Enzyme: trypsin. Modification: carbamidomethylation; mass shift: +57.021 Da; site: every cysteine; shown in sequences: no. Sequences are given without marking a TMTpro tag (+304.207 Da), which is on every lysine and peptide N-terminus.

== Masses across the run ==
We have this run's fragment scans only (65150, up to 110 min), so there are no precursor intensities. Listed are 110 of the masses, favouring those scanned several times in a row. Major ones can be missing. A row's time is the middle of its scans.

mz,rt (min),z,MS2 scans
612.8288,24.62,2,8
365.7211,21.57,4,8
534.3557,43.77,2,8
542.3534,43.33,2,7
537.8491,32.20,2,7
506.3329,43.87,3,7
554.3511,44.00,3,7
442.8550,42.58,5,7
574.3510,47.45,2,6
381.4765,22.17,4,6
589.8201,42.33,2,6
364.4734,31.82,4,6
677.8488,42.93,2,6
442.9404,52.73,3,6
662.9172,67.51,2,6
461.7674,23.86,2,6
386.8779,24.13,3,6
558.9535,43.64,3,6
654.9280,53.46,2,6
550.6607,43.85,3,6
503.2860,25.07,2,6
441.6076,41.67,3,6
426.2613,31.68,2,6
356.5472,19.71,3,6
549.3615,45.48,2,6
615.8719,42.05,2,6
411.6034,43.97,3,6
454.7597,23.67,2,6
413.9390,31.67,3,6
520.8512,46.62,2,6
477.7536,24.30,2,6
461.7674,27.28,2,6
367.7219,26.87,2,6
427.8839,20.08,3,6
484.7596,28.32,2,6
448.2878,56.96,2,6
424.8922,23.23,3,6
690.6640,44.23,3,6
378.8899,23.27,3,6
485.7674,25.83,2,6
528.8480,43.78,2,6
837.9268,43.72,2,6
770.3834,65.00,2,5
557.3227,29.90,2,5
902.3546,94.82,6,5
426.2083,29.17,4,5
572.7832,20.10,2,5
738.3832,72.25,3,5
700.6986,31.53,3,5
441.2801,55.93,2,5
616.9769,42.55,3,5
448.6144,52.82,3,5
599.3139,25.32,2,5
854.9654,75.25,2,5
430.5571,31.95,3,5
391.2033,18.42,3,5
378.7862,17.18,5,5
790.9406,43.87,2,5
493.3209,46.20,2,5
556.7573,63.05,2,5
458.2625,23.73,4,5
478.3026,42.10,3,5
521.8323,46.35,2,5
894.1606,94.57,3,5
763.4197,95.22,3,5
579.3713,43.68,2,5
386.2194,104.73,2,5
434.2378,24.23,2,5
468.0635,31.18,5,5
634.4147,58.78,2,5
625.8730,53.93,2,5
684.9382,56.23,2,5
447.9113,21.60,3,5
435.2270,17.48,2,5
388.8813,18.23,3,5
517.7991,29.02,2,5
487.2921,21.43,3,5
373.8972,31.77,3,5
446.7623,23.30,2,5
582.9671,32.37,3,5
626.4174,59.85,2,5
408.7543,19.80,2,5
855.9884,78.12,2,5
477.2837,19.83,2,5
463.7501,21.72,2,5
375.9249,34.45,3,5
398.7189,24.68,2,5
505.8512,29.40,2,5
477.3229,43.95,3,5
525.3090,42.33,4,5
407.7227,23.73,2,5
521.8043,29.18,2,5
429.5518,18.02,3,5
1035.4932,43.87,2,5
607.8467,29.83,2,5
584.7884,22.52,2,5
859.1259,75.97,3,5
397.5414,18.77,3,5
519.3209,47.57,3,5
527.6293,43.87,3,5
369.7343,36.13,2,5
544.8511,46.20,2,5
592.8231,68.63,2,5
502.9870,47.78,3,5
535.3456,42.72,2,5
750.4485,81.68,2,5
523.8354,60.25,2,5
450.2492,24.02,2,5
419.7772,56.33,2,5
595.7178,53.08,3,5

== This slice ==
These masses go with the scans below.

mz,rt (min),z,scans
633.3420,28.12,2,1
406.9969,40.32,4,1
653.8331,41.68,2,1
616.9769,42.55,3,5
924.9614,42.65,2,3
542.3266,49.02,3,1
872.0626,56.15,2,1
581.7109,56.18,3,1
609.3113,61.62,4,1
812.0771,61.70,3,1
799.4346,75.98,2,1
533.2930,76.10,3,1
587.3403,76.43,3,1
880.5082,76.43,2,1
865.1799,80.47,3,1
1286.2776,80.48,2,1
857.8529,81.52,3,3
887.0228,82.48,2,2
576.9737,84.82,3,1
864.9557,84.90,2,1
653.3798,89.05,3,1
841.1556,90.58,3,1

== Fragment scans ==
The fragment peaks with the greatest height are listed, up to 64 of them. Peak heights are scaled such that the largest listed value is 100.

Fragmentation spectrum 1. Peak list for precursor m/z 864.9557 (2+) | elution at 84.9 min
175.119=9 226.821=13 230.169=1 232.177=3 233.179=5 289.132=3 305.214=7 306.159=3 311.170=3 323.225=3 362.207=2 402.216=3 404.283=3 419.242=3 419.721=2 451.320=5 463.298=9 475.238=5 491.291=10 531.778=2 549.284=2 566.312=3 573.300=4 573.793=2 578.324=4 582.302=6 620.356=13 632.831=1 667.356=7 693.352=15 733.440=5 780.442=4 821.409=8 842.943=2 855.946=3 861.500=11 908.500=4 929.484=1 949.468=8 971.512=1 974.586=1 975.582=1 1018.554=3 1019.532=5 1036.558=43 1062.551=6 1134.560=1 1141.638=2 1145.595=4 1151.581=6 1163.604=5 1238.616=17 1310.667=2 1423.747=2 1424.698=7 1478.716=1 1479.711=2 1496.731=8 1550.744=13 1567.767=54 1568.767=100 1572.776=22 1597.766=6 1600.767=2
ID: WSDQQLTFLMR (very strong, 99%)
Ions assigned: 175.119 -> y1, 306.159 -> y2, 419.242 -> y3, 566.312 -> y4, 667.356 -> y5, 780.442 -> y6, 908.500 -> y7, 1036.558 -> y8, 1151.581 -> y9, 1238.616 -> y10, 491.291 -> b1, 578.324 -> b2, 693.352 -> b3, 821.409 -> b4, 949.468 -> b5, 1062.551 -> b6, 1163.604 -> b7, 1310.667 -> b8, 1423.747 -> b9, 289.132 -> y2-NH3, 402.216 -> y3-NH3, 549.284 -> y4-NH3, 1018.554 -> y8-H2O, 1019.532 -> y8-NH3, 1134.560 -> y9-NH3, 1145.595 -> b7-H2O, 463.298 -> a1, 855.946 -> parent-H2O(2+), 362.207 -> int. LTF, 305.214 -> intact tag

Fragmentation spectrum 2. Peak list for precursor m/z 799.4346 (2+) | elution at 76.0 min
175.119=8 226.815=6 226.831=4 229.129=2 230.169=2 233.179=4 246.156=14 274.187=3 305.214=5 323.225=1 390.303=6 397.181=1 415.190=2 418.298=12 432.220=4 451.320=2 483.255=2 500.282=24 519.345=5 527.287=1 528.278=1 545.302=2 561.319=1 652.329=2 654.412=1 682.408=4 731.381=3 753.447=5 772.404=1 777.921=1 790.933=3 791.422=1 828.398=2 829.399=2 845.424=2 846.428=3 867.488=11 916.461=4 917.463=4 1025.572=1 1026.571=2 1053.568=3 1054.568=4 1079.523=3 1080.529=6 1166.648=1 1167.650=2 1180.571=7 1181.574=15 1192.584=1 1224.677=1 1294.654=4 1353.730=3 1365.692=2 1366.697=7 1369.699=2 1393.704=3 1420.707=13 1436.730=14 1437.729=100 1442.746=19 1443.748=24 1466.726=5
ID: LTYANWIGEAR (very strong, 99%)
Ions assigned: 175.119 -> y1, 246.156 -> y2, 432.220 -> y4, 545.302 -> y5, 731.381 -> y6, 845.424 -> y7, 916.461 -> y8, 1079.523 -> y9, 1180.571 -> y10, 418.298 -> b1, 519.345 -> b2, 682.408 -> b3, 753.447 -> b4, 867.488 -> b5, 1053.568 -> b6, 1166.648 -> b7, 229.129 -> y2-NH3, 415.190 -> y4-NH3, 527.287 -> y5-H2O, 528.278 -> y5-NH3, 828.398 -> y7-NH3, 390.303 -> a1, 654.412 -> a3, 1025.572 -> a6, 305.214 -> intact tag, 917.463 -> y8 M+1

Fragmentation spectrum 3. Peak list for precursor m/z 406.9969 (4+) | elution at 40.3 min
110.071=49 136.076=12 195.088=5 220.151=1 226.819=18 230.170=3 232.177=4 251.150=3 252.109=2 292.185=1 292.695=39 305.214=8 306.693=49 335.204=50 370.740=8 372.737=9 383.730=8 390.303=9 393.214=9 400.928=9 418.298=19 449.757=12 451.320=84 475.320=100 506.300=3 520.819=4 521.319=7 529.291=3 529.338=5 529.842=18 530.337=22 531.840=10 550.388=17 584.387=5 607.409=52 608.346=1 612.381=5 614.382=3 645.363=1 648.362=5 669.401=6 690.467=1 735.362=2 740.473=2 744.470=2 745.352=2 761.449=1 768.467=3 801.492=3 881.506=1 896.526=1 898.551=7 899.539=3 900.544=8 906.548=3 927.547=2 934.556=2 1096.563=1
ID: IHGTANIYK (strong, 95%)
Ions assigned: 451.320 -> y1, 614.382 -> y2, 418.298 -> b1, 612.381 -> b3, 306.693 -> b3(2+), 449.757 -> b6(2+), 506.300 -> b7(2+), 383.730 -> b5-H2O(2+), 390.303 -> a1, 584.387 -> a3, 110.071 -> imm(H), 136.076 -> imm(Y), 305.214 -> intact tag

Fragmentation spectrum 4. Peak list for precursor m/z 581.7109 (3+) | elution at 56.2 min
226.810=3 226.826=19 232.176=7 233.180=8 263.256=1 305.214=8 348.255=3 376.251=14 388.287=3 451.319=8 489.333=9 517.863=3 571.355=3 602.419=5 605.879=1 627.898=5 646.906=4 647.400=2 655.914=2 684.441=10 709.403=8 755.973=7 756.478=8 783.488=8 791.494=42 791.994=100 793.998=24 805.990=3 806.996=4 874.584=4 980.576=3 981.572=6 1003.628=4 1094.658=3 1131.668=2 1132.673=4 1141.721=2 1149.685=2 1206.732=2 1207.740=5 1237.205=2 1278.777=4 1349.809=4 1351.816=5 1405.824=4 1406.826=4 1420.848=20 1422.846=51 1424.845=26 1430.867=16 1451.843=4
ID: ALLKEEK (strong, 90%)
Ions assigned: 451.319 -> y1, 709.403 -> y3, 571.355 -> y4(2+), 627.898 -> y5(2+), 684.441 -> y6(2+), 376.251 -> b1, 489.333 -> b2, 602.419 -> b3, 517.863 -> b4(2+), 646.906 -> b6(2+), 348.255 -> a1, 305.214 -> intact tag

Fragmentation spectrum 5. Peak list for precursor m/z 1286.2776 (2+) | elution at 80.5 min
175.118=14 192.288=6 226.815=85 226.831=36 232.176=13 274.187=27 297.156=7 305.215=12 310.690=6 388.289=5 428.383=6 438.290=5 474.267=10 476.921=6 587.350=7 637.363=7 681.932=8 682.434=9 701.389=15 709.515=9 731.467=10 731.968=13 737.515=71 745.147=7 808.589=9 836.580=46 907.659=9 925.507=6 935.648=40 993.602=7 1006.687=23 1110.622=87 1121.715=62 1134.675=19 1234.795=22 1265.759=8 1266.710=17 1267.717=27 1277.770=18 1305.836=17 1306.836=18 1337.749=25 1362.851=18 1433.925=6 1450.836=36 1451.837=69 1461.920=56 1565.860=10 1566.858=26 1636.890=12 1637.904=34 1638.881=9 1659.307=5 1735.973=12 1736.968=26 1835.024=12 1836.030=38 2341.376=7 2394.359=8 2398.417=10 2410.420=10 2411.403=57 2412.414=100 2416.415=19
ID: KVVADIAGVPAQINIAEVR (very strong, 99%)
Ions assigned: 175.118 -> y1, 274.187 -> y2, 474.267 -> y4, 587.350 -> y5, 701.389 -> y6, 1110.622 -> y10, 1266.710 -> y12, 1337.749 -> y13, 1450.836 -> y14, 1565.860 -> y15, 1636.890 -> y16, 1735.973 -> y17, 1835.024 -> y18, 737.515 -> b1, 836.580 -> b2, 935.648 -> b3, 1006.687 -> b4, 1121.715 -> b5, 1234.795 -> b6, 1305.836 -> b7, 1362.851 -> b8, 1461.920 -> b9, 731.467 -> b9(2+), 925.507 -> y8-NH3, 709.515 -> a1, 808.589 -> a2, 907.659 -> a3, 1433.925 -> a9, 1277.770 -> parent-NH3(2+), 297.156 -> int. PAQ, 637.363 -> int. PAQINI, 305.215 -> intact tag, 731.968 -> b9(2+) M+1, 1267.717 -> y12 M+1, 1306.836 -> b7 M+1

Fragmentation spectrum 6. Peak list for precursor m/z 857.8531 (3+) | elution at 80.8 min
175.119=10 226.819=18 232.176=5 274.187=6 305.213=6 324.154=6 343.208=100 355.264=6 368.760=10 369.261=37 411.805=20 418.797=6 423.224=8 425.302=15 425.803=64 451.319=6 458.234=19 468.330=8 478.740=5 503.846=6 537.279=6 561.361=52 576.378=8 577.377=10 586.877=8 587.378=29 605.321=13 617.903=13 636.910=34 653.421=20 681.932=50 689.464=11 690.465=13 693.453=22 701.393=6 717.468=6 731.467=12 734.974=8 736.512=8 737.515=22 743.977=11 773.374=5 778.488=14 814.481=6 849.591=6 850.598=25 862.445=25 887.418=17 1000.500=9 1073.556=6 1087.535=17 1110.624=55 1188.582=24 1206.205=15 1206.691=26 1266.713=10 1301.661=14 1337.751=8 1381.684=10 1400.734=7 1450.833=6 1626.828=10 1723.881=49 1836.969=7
The same neutral mass as scan 5, at another charge and at about the same time. Shared peaks include that scan's b9(2+), y1, y2, y6, y10, y12, y13 and y14.
ID: KVVADIAGVPAQINIAEVR (very strong, 99%)
Ions assigned: 175.119 -> y1, 274.187 -> y2, 701.393 -> y6, 814.481 -> y7, 1110.624 -> y10, 1266.713 -> y12, 1337.751 -> y13, 1450.833 -> y14, 737.515 -> b1, 369.261 -> b1(2+), 418.797 -> b2(2+), 468.330 -> b3(2+), 503.846 -> b4(2+), 561.361 -> b5(2+), 617.903 -> b6(2+), 653.421 -> b7(2+), 681.932 -> b8(2+), 731.467 -> b9(2+), 305.213 -> intact tag
Further peaks fit a co-eluting peptide: KIPPEVLTSLNSIDDPAR [z=3] - 343.208 -> y3, 458.234 -> y4, 773.374 -> y7, 850.598 -> b2, 887.418 -> y8, 1000.500 -> y9, 1087.535 -> y10, 1188.582 -> y11, 1301.661 -> y12, 1400.734 -> y13, 1626.828 -> y15, 1723.881 -> y16, 1836.969 -> y17

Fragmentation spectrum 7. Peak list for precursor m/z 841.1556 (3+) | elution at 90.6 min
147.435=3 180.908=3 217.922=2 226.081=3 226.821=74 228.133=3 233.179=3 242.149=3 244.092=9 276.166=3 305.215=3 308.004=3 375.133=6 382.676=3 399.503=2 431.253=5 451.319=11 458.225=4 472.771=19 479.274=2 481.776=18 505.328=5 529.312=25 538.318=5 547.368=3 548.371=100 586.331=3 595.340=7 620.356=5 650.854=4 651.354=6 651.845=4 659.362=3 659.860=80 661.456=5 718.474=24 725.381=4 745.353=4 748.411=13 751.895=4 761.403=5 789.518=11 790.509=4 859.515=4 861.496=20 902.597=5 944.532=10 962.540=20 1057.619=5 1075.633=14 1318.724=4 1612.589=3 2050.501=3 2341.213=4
ID: TVDQLTLNEMAVIAGLPK (very strong, 99%)
Ions assigned: 451.319 -> y1, 548.371 -> y2, 661.456 -> y3, 718.474 -> y4, 789.518 -> y5, 902.597 -> y6, 505.328 -> b2, 620.356 -> b3, 748.411 -> b4, 861.496 -> b5, 962.540 -> b6, 1075.633 -> b7, 1318.724 -> b9, 944.532 -> b6-H2O, 1057.619 -> b7-H2O, 228.133 -> int. LN, 242.149 -> int. QL, 244.092 -> int. DQ, 375.133 -> int. NEM, 458.225 -> int. DQLT, 305.215 -> intact tag

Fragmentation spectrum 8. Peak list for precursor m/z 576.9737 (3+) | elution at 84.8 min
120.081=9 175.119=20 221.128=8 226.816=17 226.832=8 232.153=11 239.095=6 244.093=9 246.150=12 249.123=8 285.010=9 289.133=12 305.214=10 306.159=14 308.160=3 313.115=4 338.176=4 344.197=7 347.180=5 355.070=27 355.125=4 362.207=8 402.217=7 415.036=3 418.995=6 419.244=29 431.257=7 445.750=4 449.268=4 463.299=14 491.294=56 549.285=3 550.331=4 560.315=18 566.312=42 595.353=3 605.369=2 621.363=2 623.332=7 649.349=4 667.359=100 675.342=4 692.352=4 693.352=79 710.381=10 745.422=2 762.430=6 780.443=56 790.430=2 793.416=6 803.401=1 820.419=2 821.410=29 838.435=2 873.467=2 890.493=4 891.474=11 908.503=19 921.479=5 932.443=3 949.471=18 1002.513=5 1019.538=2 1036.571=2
The same neutral mass as scan 1, at another charge and at about the same time. The peaks in common include scan 1's b5, y1, y2, y3, y4, y5, y6 and y7.
ID: WSDQQLTFLMR (very strong, 99%)
Ions assigned: 175.119 -> y1, 306.159 -> y2, 419.244 -> y3, 566.312 -> y4, 667.359 -> y5, 780.443 -> y6, 908.503 -> y7, 491.294 -> b1, 693.352 -> b3, 821.410 -> b4, 949.471 -> b5, 289.133 -> y2-NH3, 402.217 -> y3-NH3, 549.285 -> y4-NH3, 649.349 -> y5-H2O, 762.430 -> y6-H2O, 890.493 -> y7-H2O, 891.474 -> y7-NH3, 445.750 -> y7-H2O(2+), 1019.538 -> y8-NH3, 560.315 -> b2-H2O, 675.342 -> b3-H2O, 803.401 -> b4-H2O, 932.443 -> b5-NH3, 463.299 -> a1, 550.331 -> a2, 793.416 -> a4, 921.479 -> a5, 221.128 -> int. TF-CO, 244.093 -> int. DQ, 249.123 -> int. TF, 344.197 -> int. LTF-H2O, 362.207 -> int. LTF, 120.081 -> imm(F), 305.214 -> intact tag

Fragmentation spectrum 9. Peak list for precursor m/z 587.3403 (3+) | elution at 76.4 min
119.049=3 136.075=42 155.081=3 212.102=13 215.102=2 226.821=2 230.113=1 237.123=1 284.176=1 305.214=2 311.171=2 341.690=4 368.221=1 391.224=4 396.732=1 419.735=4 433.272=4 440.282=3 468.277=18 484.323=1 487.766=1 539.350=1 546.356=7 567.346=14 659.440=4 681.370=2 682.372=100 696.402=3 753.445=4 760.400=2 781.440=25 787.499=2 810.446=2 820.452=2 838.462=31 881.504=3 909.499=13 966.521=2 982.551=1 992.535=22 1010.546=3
ID: QLIQVNPDILM(ox)R (strong, 90%)
Ions assigned: 760.400 -> y6, 433.272 -> b1, 546.356 -> b2, 659.440 -> b3, 787.499 -> b4, 484.323 -> y4-CH4SO, 696.402 -> y6-CH4SO, 810.446 -> y7-CH4SO, 305.214 -> intact tag

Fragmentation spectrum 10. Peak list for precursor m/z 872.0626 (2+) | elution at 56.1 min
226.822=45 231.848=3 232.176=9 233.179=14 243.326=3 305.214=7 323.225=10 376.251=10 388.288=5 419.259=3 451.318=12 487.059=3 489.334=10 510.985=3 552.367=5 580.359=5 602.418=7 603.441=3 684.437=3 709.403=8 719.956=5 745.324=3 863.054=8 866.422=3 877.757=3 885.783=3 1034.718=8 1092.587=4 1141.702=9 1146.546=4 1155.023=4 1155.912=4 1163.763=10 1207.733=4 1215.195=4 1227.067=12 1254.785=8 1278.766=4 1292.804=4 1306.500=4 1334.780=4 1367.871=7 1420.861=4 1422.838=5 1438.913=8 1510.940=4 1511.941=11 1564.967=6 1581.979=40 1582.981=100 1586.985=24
Same neutral mass as scan 4, at another charge and at about the same time. Shared peaks include that scan's b1, b2, b3, y1, y3 and y6(2+).
ID: ALLKEEK (very strong, 99%)
Ions assigned: 451.318 -> y1, 580.359 -> y2, 709.403 -> y3, 1141.702 -> y4, 1254.785 -> y5, 1367.871 -> y6, 684.437 -> y6(2+), 376.251 -> b1, 489.334 -> b2, 602.418 -> b3, 1034.718 -> b4, 1163.763 -> b5, 1292.804 -> b6, 863.054 -> parent-H2O(2+), 305.214 -> intact tag

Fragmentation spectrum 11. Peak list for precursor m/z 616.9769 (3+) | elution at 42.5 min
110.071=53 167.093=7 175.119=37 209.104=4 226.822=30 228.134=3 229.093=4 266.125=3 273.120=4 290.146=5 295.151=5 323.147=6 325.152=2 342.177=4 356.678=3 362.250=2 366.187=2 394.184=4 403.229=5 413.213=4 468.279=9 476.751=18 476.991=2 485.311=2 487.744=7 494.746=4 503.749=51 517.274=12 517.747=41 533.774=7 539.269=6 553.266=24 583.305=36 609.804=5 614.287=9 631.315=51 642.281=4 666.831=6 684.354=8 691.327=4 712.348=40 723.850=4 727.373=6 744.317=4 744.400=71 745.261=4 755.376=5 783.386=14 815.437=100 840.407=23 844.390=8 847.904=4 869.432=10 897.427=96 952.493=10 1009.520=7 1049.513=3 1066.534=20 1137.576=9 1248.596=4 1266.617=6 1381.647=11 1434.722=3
ID: YDEAGGHAINNIDR (very strong, 99%)
Ions assigned: 175.119 -> y1, 290.146 -> y2, 403.229 -> y3, 517.274 -> y4, 631.315 -> y5, 744.400 -> y6, 815.437 -> y7, 952.493 -> y8, 476.751 -> y8(2+), 1009.520 -> y9, 1066.534 -> y10, 533.774 -> y10(2+), 1137.576 -> y11, 1266.617 -> y12, 1381.647 -> y13, 691.327 -> y13(2+), 468.279 -> b1, 583.305 -> b2, 712.348 -> b3, 783.386 -> b4, 840.407 -> b5, 897.427 -> b6, 517.747 -> b7(2+), 553.266 -> b8(2+), 609.804 -> b9(2+), 666.831 -> b10(2+), 723.850 -> b11(2+), 273.120 -> y2-NH3, 614.287 -> y5-NH3, 727.373 -> y6-NH3, 1049.513 -> y10-NH3, 684.354 -> a3, 869.432 -> a6, 209.104 -> int. HA, 228.134 -> int. IN, 229.093 -> int. NN, 266.125 -> int. GHA, 323.147 -> int. AGGH, 342.177 -> int. INN, 413.213 -> int. AINN, 110.071 -> imm(H)

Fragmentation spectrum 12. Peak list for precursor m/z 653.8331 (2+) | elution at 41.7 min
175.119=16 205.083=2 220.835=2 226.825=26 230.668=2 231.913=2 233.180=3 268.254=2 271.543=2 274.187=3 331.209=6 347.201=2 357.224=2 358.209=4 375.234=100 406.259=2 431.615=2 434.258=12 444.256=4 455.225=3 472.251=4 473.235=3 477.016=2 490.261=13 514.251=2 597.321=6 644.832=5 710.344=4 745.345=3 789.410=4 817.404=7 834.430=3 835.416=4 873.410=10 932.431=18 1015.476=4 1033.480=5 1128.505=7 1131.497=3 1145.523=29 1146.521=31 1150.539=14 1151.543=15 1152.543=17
ID: EYGYN(deam)TVR (very strong, 99%)
Ions assigned: 175.119 -> y1, 274.187 -> y2, 375.234 -> y3, 490.261 -> y4, 710.344 -> y6, 873.410 -> y7, 434.258 -> b1, 597.321 -> b2, 817.404 -> b4, 932.431 -> b5, 1033.480 -> b6, 357.224 -> y3-H2O, 358.209 -> y3-NH3, 472.251 -> y4-H2O, 473.235 -> y4-NH3, 1015.476 -> b6-H2O, 406.259 -> a1, 789.410 -> a4, 644.832 -> parent-H2O(2+)

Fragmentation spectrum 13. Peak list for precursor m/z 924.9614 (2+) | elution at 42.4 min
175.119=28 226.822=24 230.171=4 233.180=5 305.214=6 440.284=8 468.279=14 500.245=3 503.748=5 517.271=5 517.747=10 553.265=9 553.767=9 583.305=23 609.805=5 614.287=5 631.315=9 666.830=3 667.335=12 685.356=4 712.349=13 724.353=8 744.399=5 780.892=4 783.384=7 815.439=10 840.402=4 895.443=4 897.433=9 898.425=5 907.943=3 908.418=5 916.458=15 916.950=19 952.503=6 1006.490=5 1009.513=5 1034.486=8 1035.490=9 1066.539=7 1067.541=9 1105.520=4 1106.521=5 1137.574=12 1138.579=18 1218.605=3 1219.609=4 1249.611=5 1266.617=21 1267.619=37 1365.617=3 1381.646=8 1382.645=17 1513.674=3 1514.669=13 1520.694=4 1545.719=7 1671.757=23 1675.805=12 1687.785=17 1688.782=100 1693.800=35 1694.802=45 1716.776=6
The same neutral mass as scan 11, in a different charge state and at about the same time. The peaks in common include scan 11's y6, y7, y8, y9, y10, y11, y12 and y13.
ID: YDEAGGHAINNIDR (very strong, 99%)
Ions assigned: 175.119 -> y1, 517.271 -> y4, 631.315 -> y5, 744.399 -> y6, 815.439 -> y7, 952.503 -> y8, 1009.513 -> y9, 1066.539 -> y10, 1137.574 -> y11, 1266.617 -> y12, 1381.646 -> y13, 468.279 -> b1, 583.305 -> b2, 712.349 -> b3, 783.384 -> b4, 840.402 -> b5, 897.433 -> b6, 1034.486 -> b7, 517.747 -> b7(2+), 1105.520 -> b8, 553.265 -> b8(2+), 1218.605 -> b9, 609.805 -> b9(2+), 666.830 -> b10(2+), 500.245 -> y4-NH3, 614.287 -> y5-NH3, 440.284 -> a1, 1006.490 -> a7, 916.458 -> parent-NH3(2+), 305.214 -> intact tag, 553.767 -> b8(2+) M+1, 1035.490 -> b7 M+1, 1067.541 -> y10 M+1, 1219.609 -> b9 M+1

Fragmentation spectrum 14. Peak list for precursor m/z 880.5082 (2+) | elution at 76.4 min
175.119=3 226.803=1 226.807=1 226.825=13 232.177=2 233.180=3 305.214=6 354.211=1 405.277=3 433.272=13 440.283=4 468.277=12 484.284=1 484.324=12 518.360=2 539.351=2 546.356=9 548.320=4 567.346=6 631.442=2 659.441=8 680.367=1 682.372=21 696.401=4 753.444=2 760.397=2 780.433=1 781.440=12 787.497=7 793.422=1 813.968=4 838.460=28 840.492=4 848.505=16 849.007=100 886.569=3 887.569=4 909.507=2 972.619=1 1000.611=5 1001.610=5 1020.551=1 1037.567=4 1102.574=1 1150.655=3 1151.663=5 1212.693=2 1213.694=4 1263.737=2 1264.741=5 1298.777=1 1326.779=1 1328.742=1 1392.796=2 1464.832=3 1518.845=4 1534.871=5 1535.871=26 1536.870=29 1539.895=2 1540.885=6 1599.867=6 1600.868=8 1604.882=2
The same neutral mass as scan 9, at another charge and at about the same time. Recurring here: scan 9's b1, b2, b3, b4 and y6.
ID: QLIQVNPDILM(ox)R (strong, 90%)
Ions assigned: 175.119 -> y1, 548.320 -> y4, 760.397 -> y6, 433.272 -> b1, 546.356 -> b2, 659.441 -> b3, 787.497 -> b4, 886.569 -> b5, 1000.611 -> b6, 1212.693 -> b8, 484.324 -> y4-CH4SO, 696.401 -> y6-CH4SO, 909.507 -> y8-CH4SO, 1037.567 -> y9-CH4SO, 1150.655 -> y10-CH4SO, 1263.737 -> y11-CH4SO, 405.277 -> a1, 518.360 -> a2, 631.442 -> a3, 972.619 -> a6, 848.505 -> parent-CH4SO(2+), 305.214 -> intact tag, 1001.610 -> b6 M+1

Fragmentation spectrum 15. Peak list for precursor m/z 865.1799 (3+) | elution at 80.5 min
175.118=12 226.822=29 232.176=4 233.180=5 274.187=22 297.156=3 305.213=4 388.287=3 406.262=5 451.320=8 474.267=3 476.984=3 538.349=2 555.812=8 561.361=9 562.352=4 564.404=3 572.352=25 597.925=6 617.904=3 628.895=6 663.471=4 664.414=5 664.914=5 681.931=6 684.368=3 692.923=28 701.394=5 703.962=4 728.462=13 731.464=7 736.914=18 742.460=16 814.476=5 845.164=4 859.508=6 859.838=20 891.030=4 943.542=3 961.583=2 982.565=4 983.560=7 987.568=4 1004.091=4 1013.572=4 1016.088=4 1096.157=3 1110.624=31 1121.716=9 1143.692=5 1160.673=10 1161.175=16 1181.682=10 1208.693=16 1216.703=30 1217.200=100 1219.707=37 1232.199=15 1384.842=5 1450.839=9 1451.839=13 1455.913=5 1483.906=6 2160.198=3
Against scan 5, the neutral mass is about 21.98 Da heavier. Shared peaks include scan 5's y1, y2, y4, y6, y10 and y14. Shifted by that mass, divided by the ion's charge: scan 5's b5 to 1143.692, b8 to 1384.842, b9 to 1483.906, b9(2+) to 742.460.
ID: KVVADIAGVPAQINIAEVR and a sodium ion in place of a proton (+21.982 Da), position not fixed by the fragments (strong, 90%)
Ions assigned: 175.118 -> y1, 274.187 -> y2, 474.267 -> y4, 701.394 -> y6, 814.476 -> y7, 1013.572 -> y9, 1110.624 -> y10, 555.812 -> y10(2+), 1450.839 -> y14, 1143.692 -> b5, 572.352 -> b5(2+), 628.895 -> b6(2+), 664.414 -> b7(2+), 1384.842 -> b8, 692.923 -> b8(2+), 1483.906 -> b9, 742.460 -> b9(2+), 1004.091 -> b14(2+), 1096.157 -> b16(2+), 1160.673 -> b17(2+), 684.368 -> y6-NH3, 1455.913 -> a9, 859.508 -> parent-NH3(3+), 297.156 -> int. PAQ, 305.213 -> intact tag, 664.914 -> b7(2+) M+1, 1161.175 -> b17(2+) M+1, 1451.839 -> y14 M+1

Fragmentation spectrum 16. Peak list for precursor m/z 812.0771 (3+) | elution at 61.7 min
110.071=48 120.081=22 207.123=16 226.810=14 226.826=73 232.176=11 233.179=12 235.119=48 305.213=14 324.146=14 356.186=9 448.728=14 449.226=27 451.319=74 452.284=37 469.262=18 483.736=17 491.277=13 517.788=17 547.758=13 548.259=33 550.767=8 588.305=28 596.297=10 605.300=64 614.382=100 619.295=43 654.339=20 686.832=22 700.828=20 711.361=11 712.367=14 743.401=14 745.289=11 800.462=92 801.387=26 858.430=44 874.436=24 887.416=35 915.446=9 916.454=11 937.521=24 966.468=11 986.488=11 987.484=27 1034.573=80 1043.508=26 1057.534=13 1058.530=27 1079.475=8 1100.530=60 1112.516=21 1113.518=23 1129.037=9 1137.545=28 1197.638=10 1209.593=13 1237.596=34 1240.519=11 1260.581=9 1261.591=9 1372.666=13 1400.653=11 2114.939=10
ID: FYQDGQGHYPHWYK (very strong, 99%)
Ions assigned: 451.319 -> y1, 614.382 -> y2, 800.462 -> y3, 937.521 -> y4, 469.262 -> y4(2+), 1034.573 -> y5, 517.788 -> y5(2+), 1197.638 -> y6, 452.284 -> b1, 743.401 -> b3, 858.430 -> b4, 915.446 -> b5, 1043.508 -> b6, 1100.530 -> b7, 1237.596 -> b8, 619.295 -> b8(2+), 1400.653 -> b9, 700.828 -> b9(2+), 1209.593 -> a8, 1372.666 -> a9, 207.123 -> int. PH-CO, 235.119 -> int. PH, 324.146 -> int. HW, 110.071 -> imm(H), 120.081 -> imm(F), 305.213 -> intact tag

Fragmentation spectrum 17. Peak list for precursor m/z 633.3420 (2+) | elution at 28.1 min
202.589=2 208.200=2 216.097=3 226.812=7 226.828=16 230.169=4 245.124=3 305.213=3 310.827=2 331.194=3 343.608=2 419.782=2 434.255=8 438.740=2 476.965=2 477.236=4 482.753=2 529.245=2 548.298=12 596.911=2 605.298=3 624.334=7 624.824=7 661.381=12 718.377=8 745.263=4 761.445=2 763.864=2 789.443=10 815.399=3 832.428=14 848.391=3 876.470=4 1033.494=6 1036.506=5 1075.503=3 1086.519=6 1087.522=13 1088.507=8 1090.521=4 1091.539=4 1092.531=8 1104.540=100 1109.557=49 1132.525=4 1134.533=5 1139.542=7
ID: ENLQSQSR (very strong, 99%)
Ions assigned: 477.236 -> y4, 605.298 -> y5, 718.377 -> y6, 832.428 -> y7, 434.255 -> b1, 548.298 -> b2, 661.381 -> b3, 789.443 -> b4, 876.470 -> b5, 245.124 -> y2-NH3, 815.399 -> y7-NH3, 761.445 -> a4, 624.334 -> parent-H2O(2+), 624.824 -> parent-NH3(2+), 305.213 -> intact tag

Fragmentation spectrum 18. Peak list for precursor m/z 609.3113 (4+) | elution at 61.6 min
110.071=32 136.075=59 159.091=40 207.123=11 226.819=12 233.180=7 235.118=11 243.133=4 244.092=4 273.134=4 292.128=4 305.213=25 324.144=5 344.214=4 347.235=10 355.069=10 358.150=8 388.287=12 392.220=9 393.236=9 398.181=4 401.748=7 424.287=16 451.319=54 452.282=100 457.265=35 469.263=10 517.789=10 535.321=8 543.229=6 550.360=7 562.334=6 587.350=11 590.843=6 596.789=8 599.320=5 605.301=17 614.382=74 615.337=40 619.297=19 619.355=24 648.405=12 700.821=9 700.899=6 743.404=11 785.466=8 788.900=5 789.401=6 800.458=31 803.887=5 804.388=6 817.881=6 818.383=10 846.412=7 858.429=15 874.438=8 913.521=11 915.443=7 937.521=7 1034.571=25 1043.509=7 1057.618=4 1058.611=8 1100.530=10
The same neutral mass as scan 16, in a different charge state and at about the same time. Shared peaks include scan 16's b8(2+), y1, y2, y3, y4, y4(2+), y5 and y5(2+).
ID: FYQDGQGHYPHWYK (very strong, 99%)
Ions assigned: 451.319 -> y1, 614.382 -> y2, 800.458 -> y3, 937.521 -> y4, 469.263 -> y4(2+), 1034.571 -> y5, 517.789 -> y5(2+), 599.320 -> y6(2+), 788.900 -> y10(2+), 846.412 -> y11(2+), 452.282 -> b1, 743.404 -> b3, 858.429 -> b4, 915.443 -> b5, 1043.509 -> b6, 1100.530 -> b7, 619.297 -> b8(2+), 817.881 -> b11(2+), 392.220 -> y3-NH3(2+), 424.287 -> a1, 587.350 -> a2, 207.123 -> int. PH-CO, 235.118 -> int. PH, 244.092 -> int. QD, 292.128 -> int. YQ, 324.144 -> int. HW, 358.150 -> int. GHY, 398.181 -> int. HYP, 110.071 -> imm(H), 136.075 -> imm(Y), 159.091 -> imm(W), 305.213 -> intact tag, 789.401 -> y10(2+) M+1, 818.383 -> b11(2+) M+1

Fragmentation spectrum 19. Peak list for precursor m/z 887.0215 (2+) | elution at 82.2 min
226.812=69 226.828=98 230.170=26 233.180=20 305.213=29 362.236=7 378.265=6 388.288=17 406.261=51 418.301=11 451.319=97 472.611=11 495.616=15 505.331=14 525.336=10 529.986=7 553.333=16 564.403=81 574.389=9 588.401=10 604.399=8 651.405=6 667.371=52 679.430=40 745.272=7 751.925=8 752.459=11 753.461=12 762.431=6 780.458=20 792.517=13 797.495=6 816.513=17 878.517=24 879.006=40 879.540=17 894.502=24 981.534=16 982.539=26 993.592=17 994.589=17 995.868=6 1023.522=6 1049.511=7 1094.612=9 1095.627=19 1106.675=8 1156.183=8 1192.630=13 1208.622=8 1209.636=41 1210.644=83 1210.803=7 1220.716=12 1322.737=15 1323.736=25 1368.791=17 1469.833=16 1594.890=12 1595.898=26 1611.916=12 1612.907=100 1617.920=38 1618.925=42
ID: TFNLNSLDIK (very strong, 99%)
Ions assigned: 451.319 -> y1, 564.403 -> y2, 679.430 -> y3, 792.517 -> y4, 879.540 -> y5, 993.592 -> y6, 1106.675 -> y7, 1220.716 -> y8, 406.261 -> b1, 553.333 -> b2, 667.371 -> b3, 780.458 -> b4, 894.502 -> b5, 981.534 -> b6, 1094.612 -> b7, 1209.636 -> b8, 1322.737 -> b9, 1192.630 -> b8-NH3, 378.265 -> a1, 525.336 -> a2, 752.459 -> a4, 878.517 -> parent-NH3(2+), 305.213 -> intact tag, 994.589 -> y6 M+1

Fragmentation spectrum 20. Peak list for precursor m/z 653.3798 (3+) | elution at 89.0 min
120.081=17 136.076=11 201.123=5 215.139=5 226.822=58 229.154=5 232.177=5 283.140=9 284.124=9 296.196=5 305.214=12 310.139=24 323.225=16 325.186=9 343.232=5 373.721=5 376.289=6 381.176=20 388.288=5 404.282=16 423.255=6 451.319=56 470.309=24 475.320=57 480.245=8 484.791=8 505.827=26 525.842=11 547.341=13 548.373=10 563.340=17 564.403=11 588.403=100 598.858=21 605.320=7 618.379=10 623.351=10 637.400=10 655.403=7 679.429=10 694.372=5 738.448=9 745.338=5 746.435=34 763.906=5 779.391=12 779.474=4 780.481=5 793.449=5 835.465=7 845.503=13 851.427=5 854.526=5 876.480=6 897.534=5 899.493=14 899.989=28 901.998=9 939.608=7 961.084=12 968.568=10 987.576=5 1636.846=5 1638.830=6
ID: EIAQVVFETWK (very strong, 99%)
Ions assigned: 451.319 -> y1, 637.400 -> y2, 738.448 -> y3, 547.341 -> b2, 618.379 -> b3, 746.435 -> b4, 845.503 -> b5, 120.081 -> imm(F), 305.214 -> intact tag

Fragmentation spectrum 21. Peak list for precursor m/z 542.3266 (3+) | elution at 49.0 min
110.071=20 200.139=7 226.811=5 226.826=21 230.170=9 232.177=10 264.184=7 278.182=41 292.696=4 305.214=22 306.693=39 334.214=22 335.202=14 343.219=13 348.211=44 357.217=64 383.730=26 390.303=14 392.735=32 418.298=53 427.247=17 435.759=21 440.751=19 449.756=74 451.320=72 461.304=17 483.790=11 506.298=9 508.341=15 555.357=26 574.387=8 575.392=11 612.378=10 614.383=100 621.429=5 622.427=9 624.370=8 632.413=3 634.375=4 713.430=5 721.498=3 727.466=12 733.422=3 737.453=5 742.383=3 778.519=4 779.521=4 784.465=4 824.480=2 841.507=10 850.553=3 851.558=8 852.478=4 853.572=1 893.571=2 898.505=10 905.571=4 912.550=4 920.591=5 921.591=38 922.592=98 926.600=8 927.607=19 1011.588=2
The same neutral mass as scan 3, at another charge, but 9 min later. Shared peaks include scan 3's b1, b3, b3(2+), b6(2+), b7(2+), y1 and y2.
ID: IHGTANIYK (very strong, 99%)
Ions assigned: 451.320 -> y1, 614.383 -> y2, 727.466 -> y3, 841.507 -> y4, 912.550 -> y5, 418.298 -> b1, 555.357 -> b2, 278.182 -> b2(2+), 612.378 -> b3, 306.693 -> b3(2+), 713.430 -> b4, 357.217 -> b4(2+), 784.465 -> b5, 392.735 -> b5(2+), 898.505 -> b6, 449.756 -> b6(2+), 1011.588 -> b7, 506.298 -> b7(2+), 824.480 -> y4-NH3, 348.211 -> b4-H2O(2+), 383.730 -> b5-H2O(2+), 440.751 -> b6-H2O(2+), 390.303 -> a1, 110.071 -> imm(H), 305.214 -> intact tag

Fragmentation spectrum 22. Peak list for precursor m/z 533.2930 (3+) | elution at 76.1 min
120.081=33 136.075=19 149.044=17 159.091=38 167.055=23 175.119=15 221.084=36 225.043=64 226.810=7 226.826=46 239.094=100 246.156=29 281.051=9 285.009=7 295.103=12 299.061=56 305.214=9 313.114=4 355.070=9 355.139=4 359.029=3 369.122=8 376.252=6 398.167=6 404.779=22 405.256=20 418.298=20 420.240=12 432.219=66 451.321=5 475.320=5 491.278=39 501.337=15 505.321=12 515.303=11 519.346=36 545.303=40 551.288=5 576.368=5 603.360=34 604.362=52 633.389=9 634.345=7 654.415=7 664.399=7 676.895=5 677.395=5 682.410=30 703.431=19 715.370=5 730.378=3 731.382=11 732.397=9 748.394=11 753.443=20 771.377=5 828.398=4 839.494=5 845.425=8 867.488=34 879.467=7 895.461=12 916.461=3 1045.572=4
The same neutral mass as scan 2, at another charge and at about the same time. Recurring here: scan 2's b5, y1, y2, y4, y5, y6, y7 and y8.
ID: LTYANWIGEAR (very strong, 99%)
Ions assigned: 175.119 -> y1, 246.156 -> y2, 432.219 -> y4, 545.303 -> y5, 731.382 -> y6, 845.425 -> y7, 916.461 -> y8, 418.298 -> b1, 519.346 -> b2, 682.410 -> b3, 753.443 -> b4, 867.488 -> b5, 828.398 -> y7-NH3, 501.337 -> b2-H2O, 664.399 -> b3-H2O, 654.415 -> a3, 839.494 -> a5, 136.075 -> imm(Y), 159.091 -> imm(W), 305.214 -> intact tag

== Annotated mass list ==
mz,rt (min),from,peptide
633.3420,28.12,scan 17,ENLQSQSR
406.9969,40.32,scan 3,IHGTANIYK
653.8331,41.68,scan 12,EYGYN(deam)TVR
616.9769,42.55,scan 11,YDEAGGHAINNIDR
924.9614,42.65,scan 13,YDEAGGHAINNIDR
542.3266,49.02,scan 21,IHGTANIYK
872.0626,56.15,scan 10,ALLKEEK
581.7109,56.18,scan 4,ALLKEEK
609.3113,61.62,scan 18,FYQDGQGHYPHWYK
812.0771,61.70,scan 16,FYQDGQGHYPHWYK
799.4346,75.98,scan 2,LTYANWIGEAR
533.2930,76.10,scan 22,LTYANWIGEAR
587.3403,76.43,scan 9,QLIQVNPDILM(ox)R
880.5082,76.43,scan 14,QLIQVNPDILM(ox)R
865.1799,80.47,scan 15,"KVVADIAGVPAQINIAEVR plus a sodium ion in place of a proton (+21.982 Da), site not determined"
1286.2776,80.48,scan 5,KVVADIAGVPAQINIAEVR
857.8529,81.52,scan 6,KVVADIAGVPAQINIAEVR
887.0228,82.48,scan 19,TFNLNSLDIK
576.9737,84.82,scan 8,WSDQQLTFLMR
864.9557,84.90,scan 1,WSDQQLTFLMR
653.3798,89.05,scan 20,EIAQVVFETWK
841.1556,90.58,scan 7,TVDQLTLNEMAVIAGLPK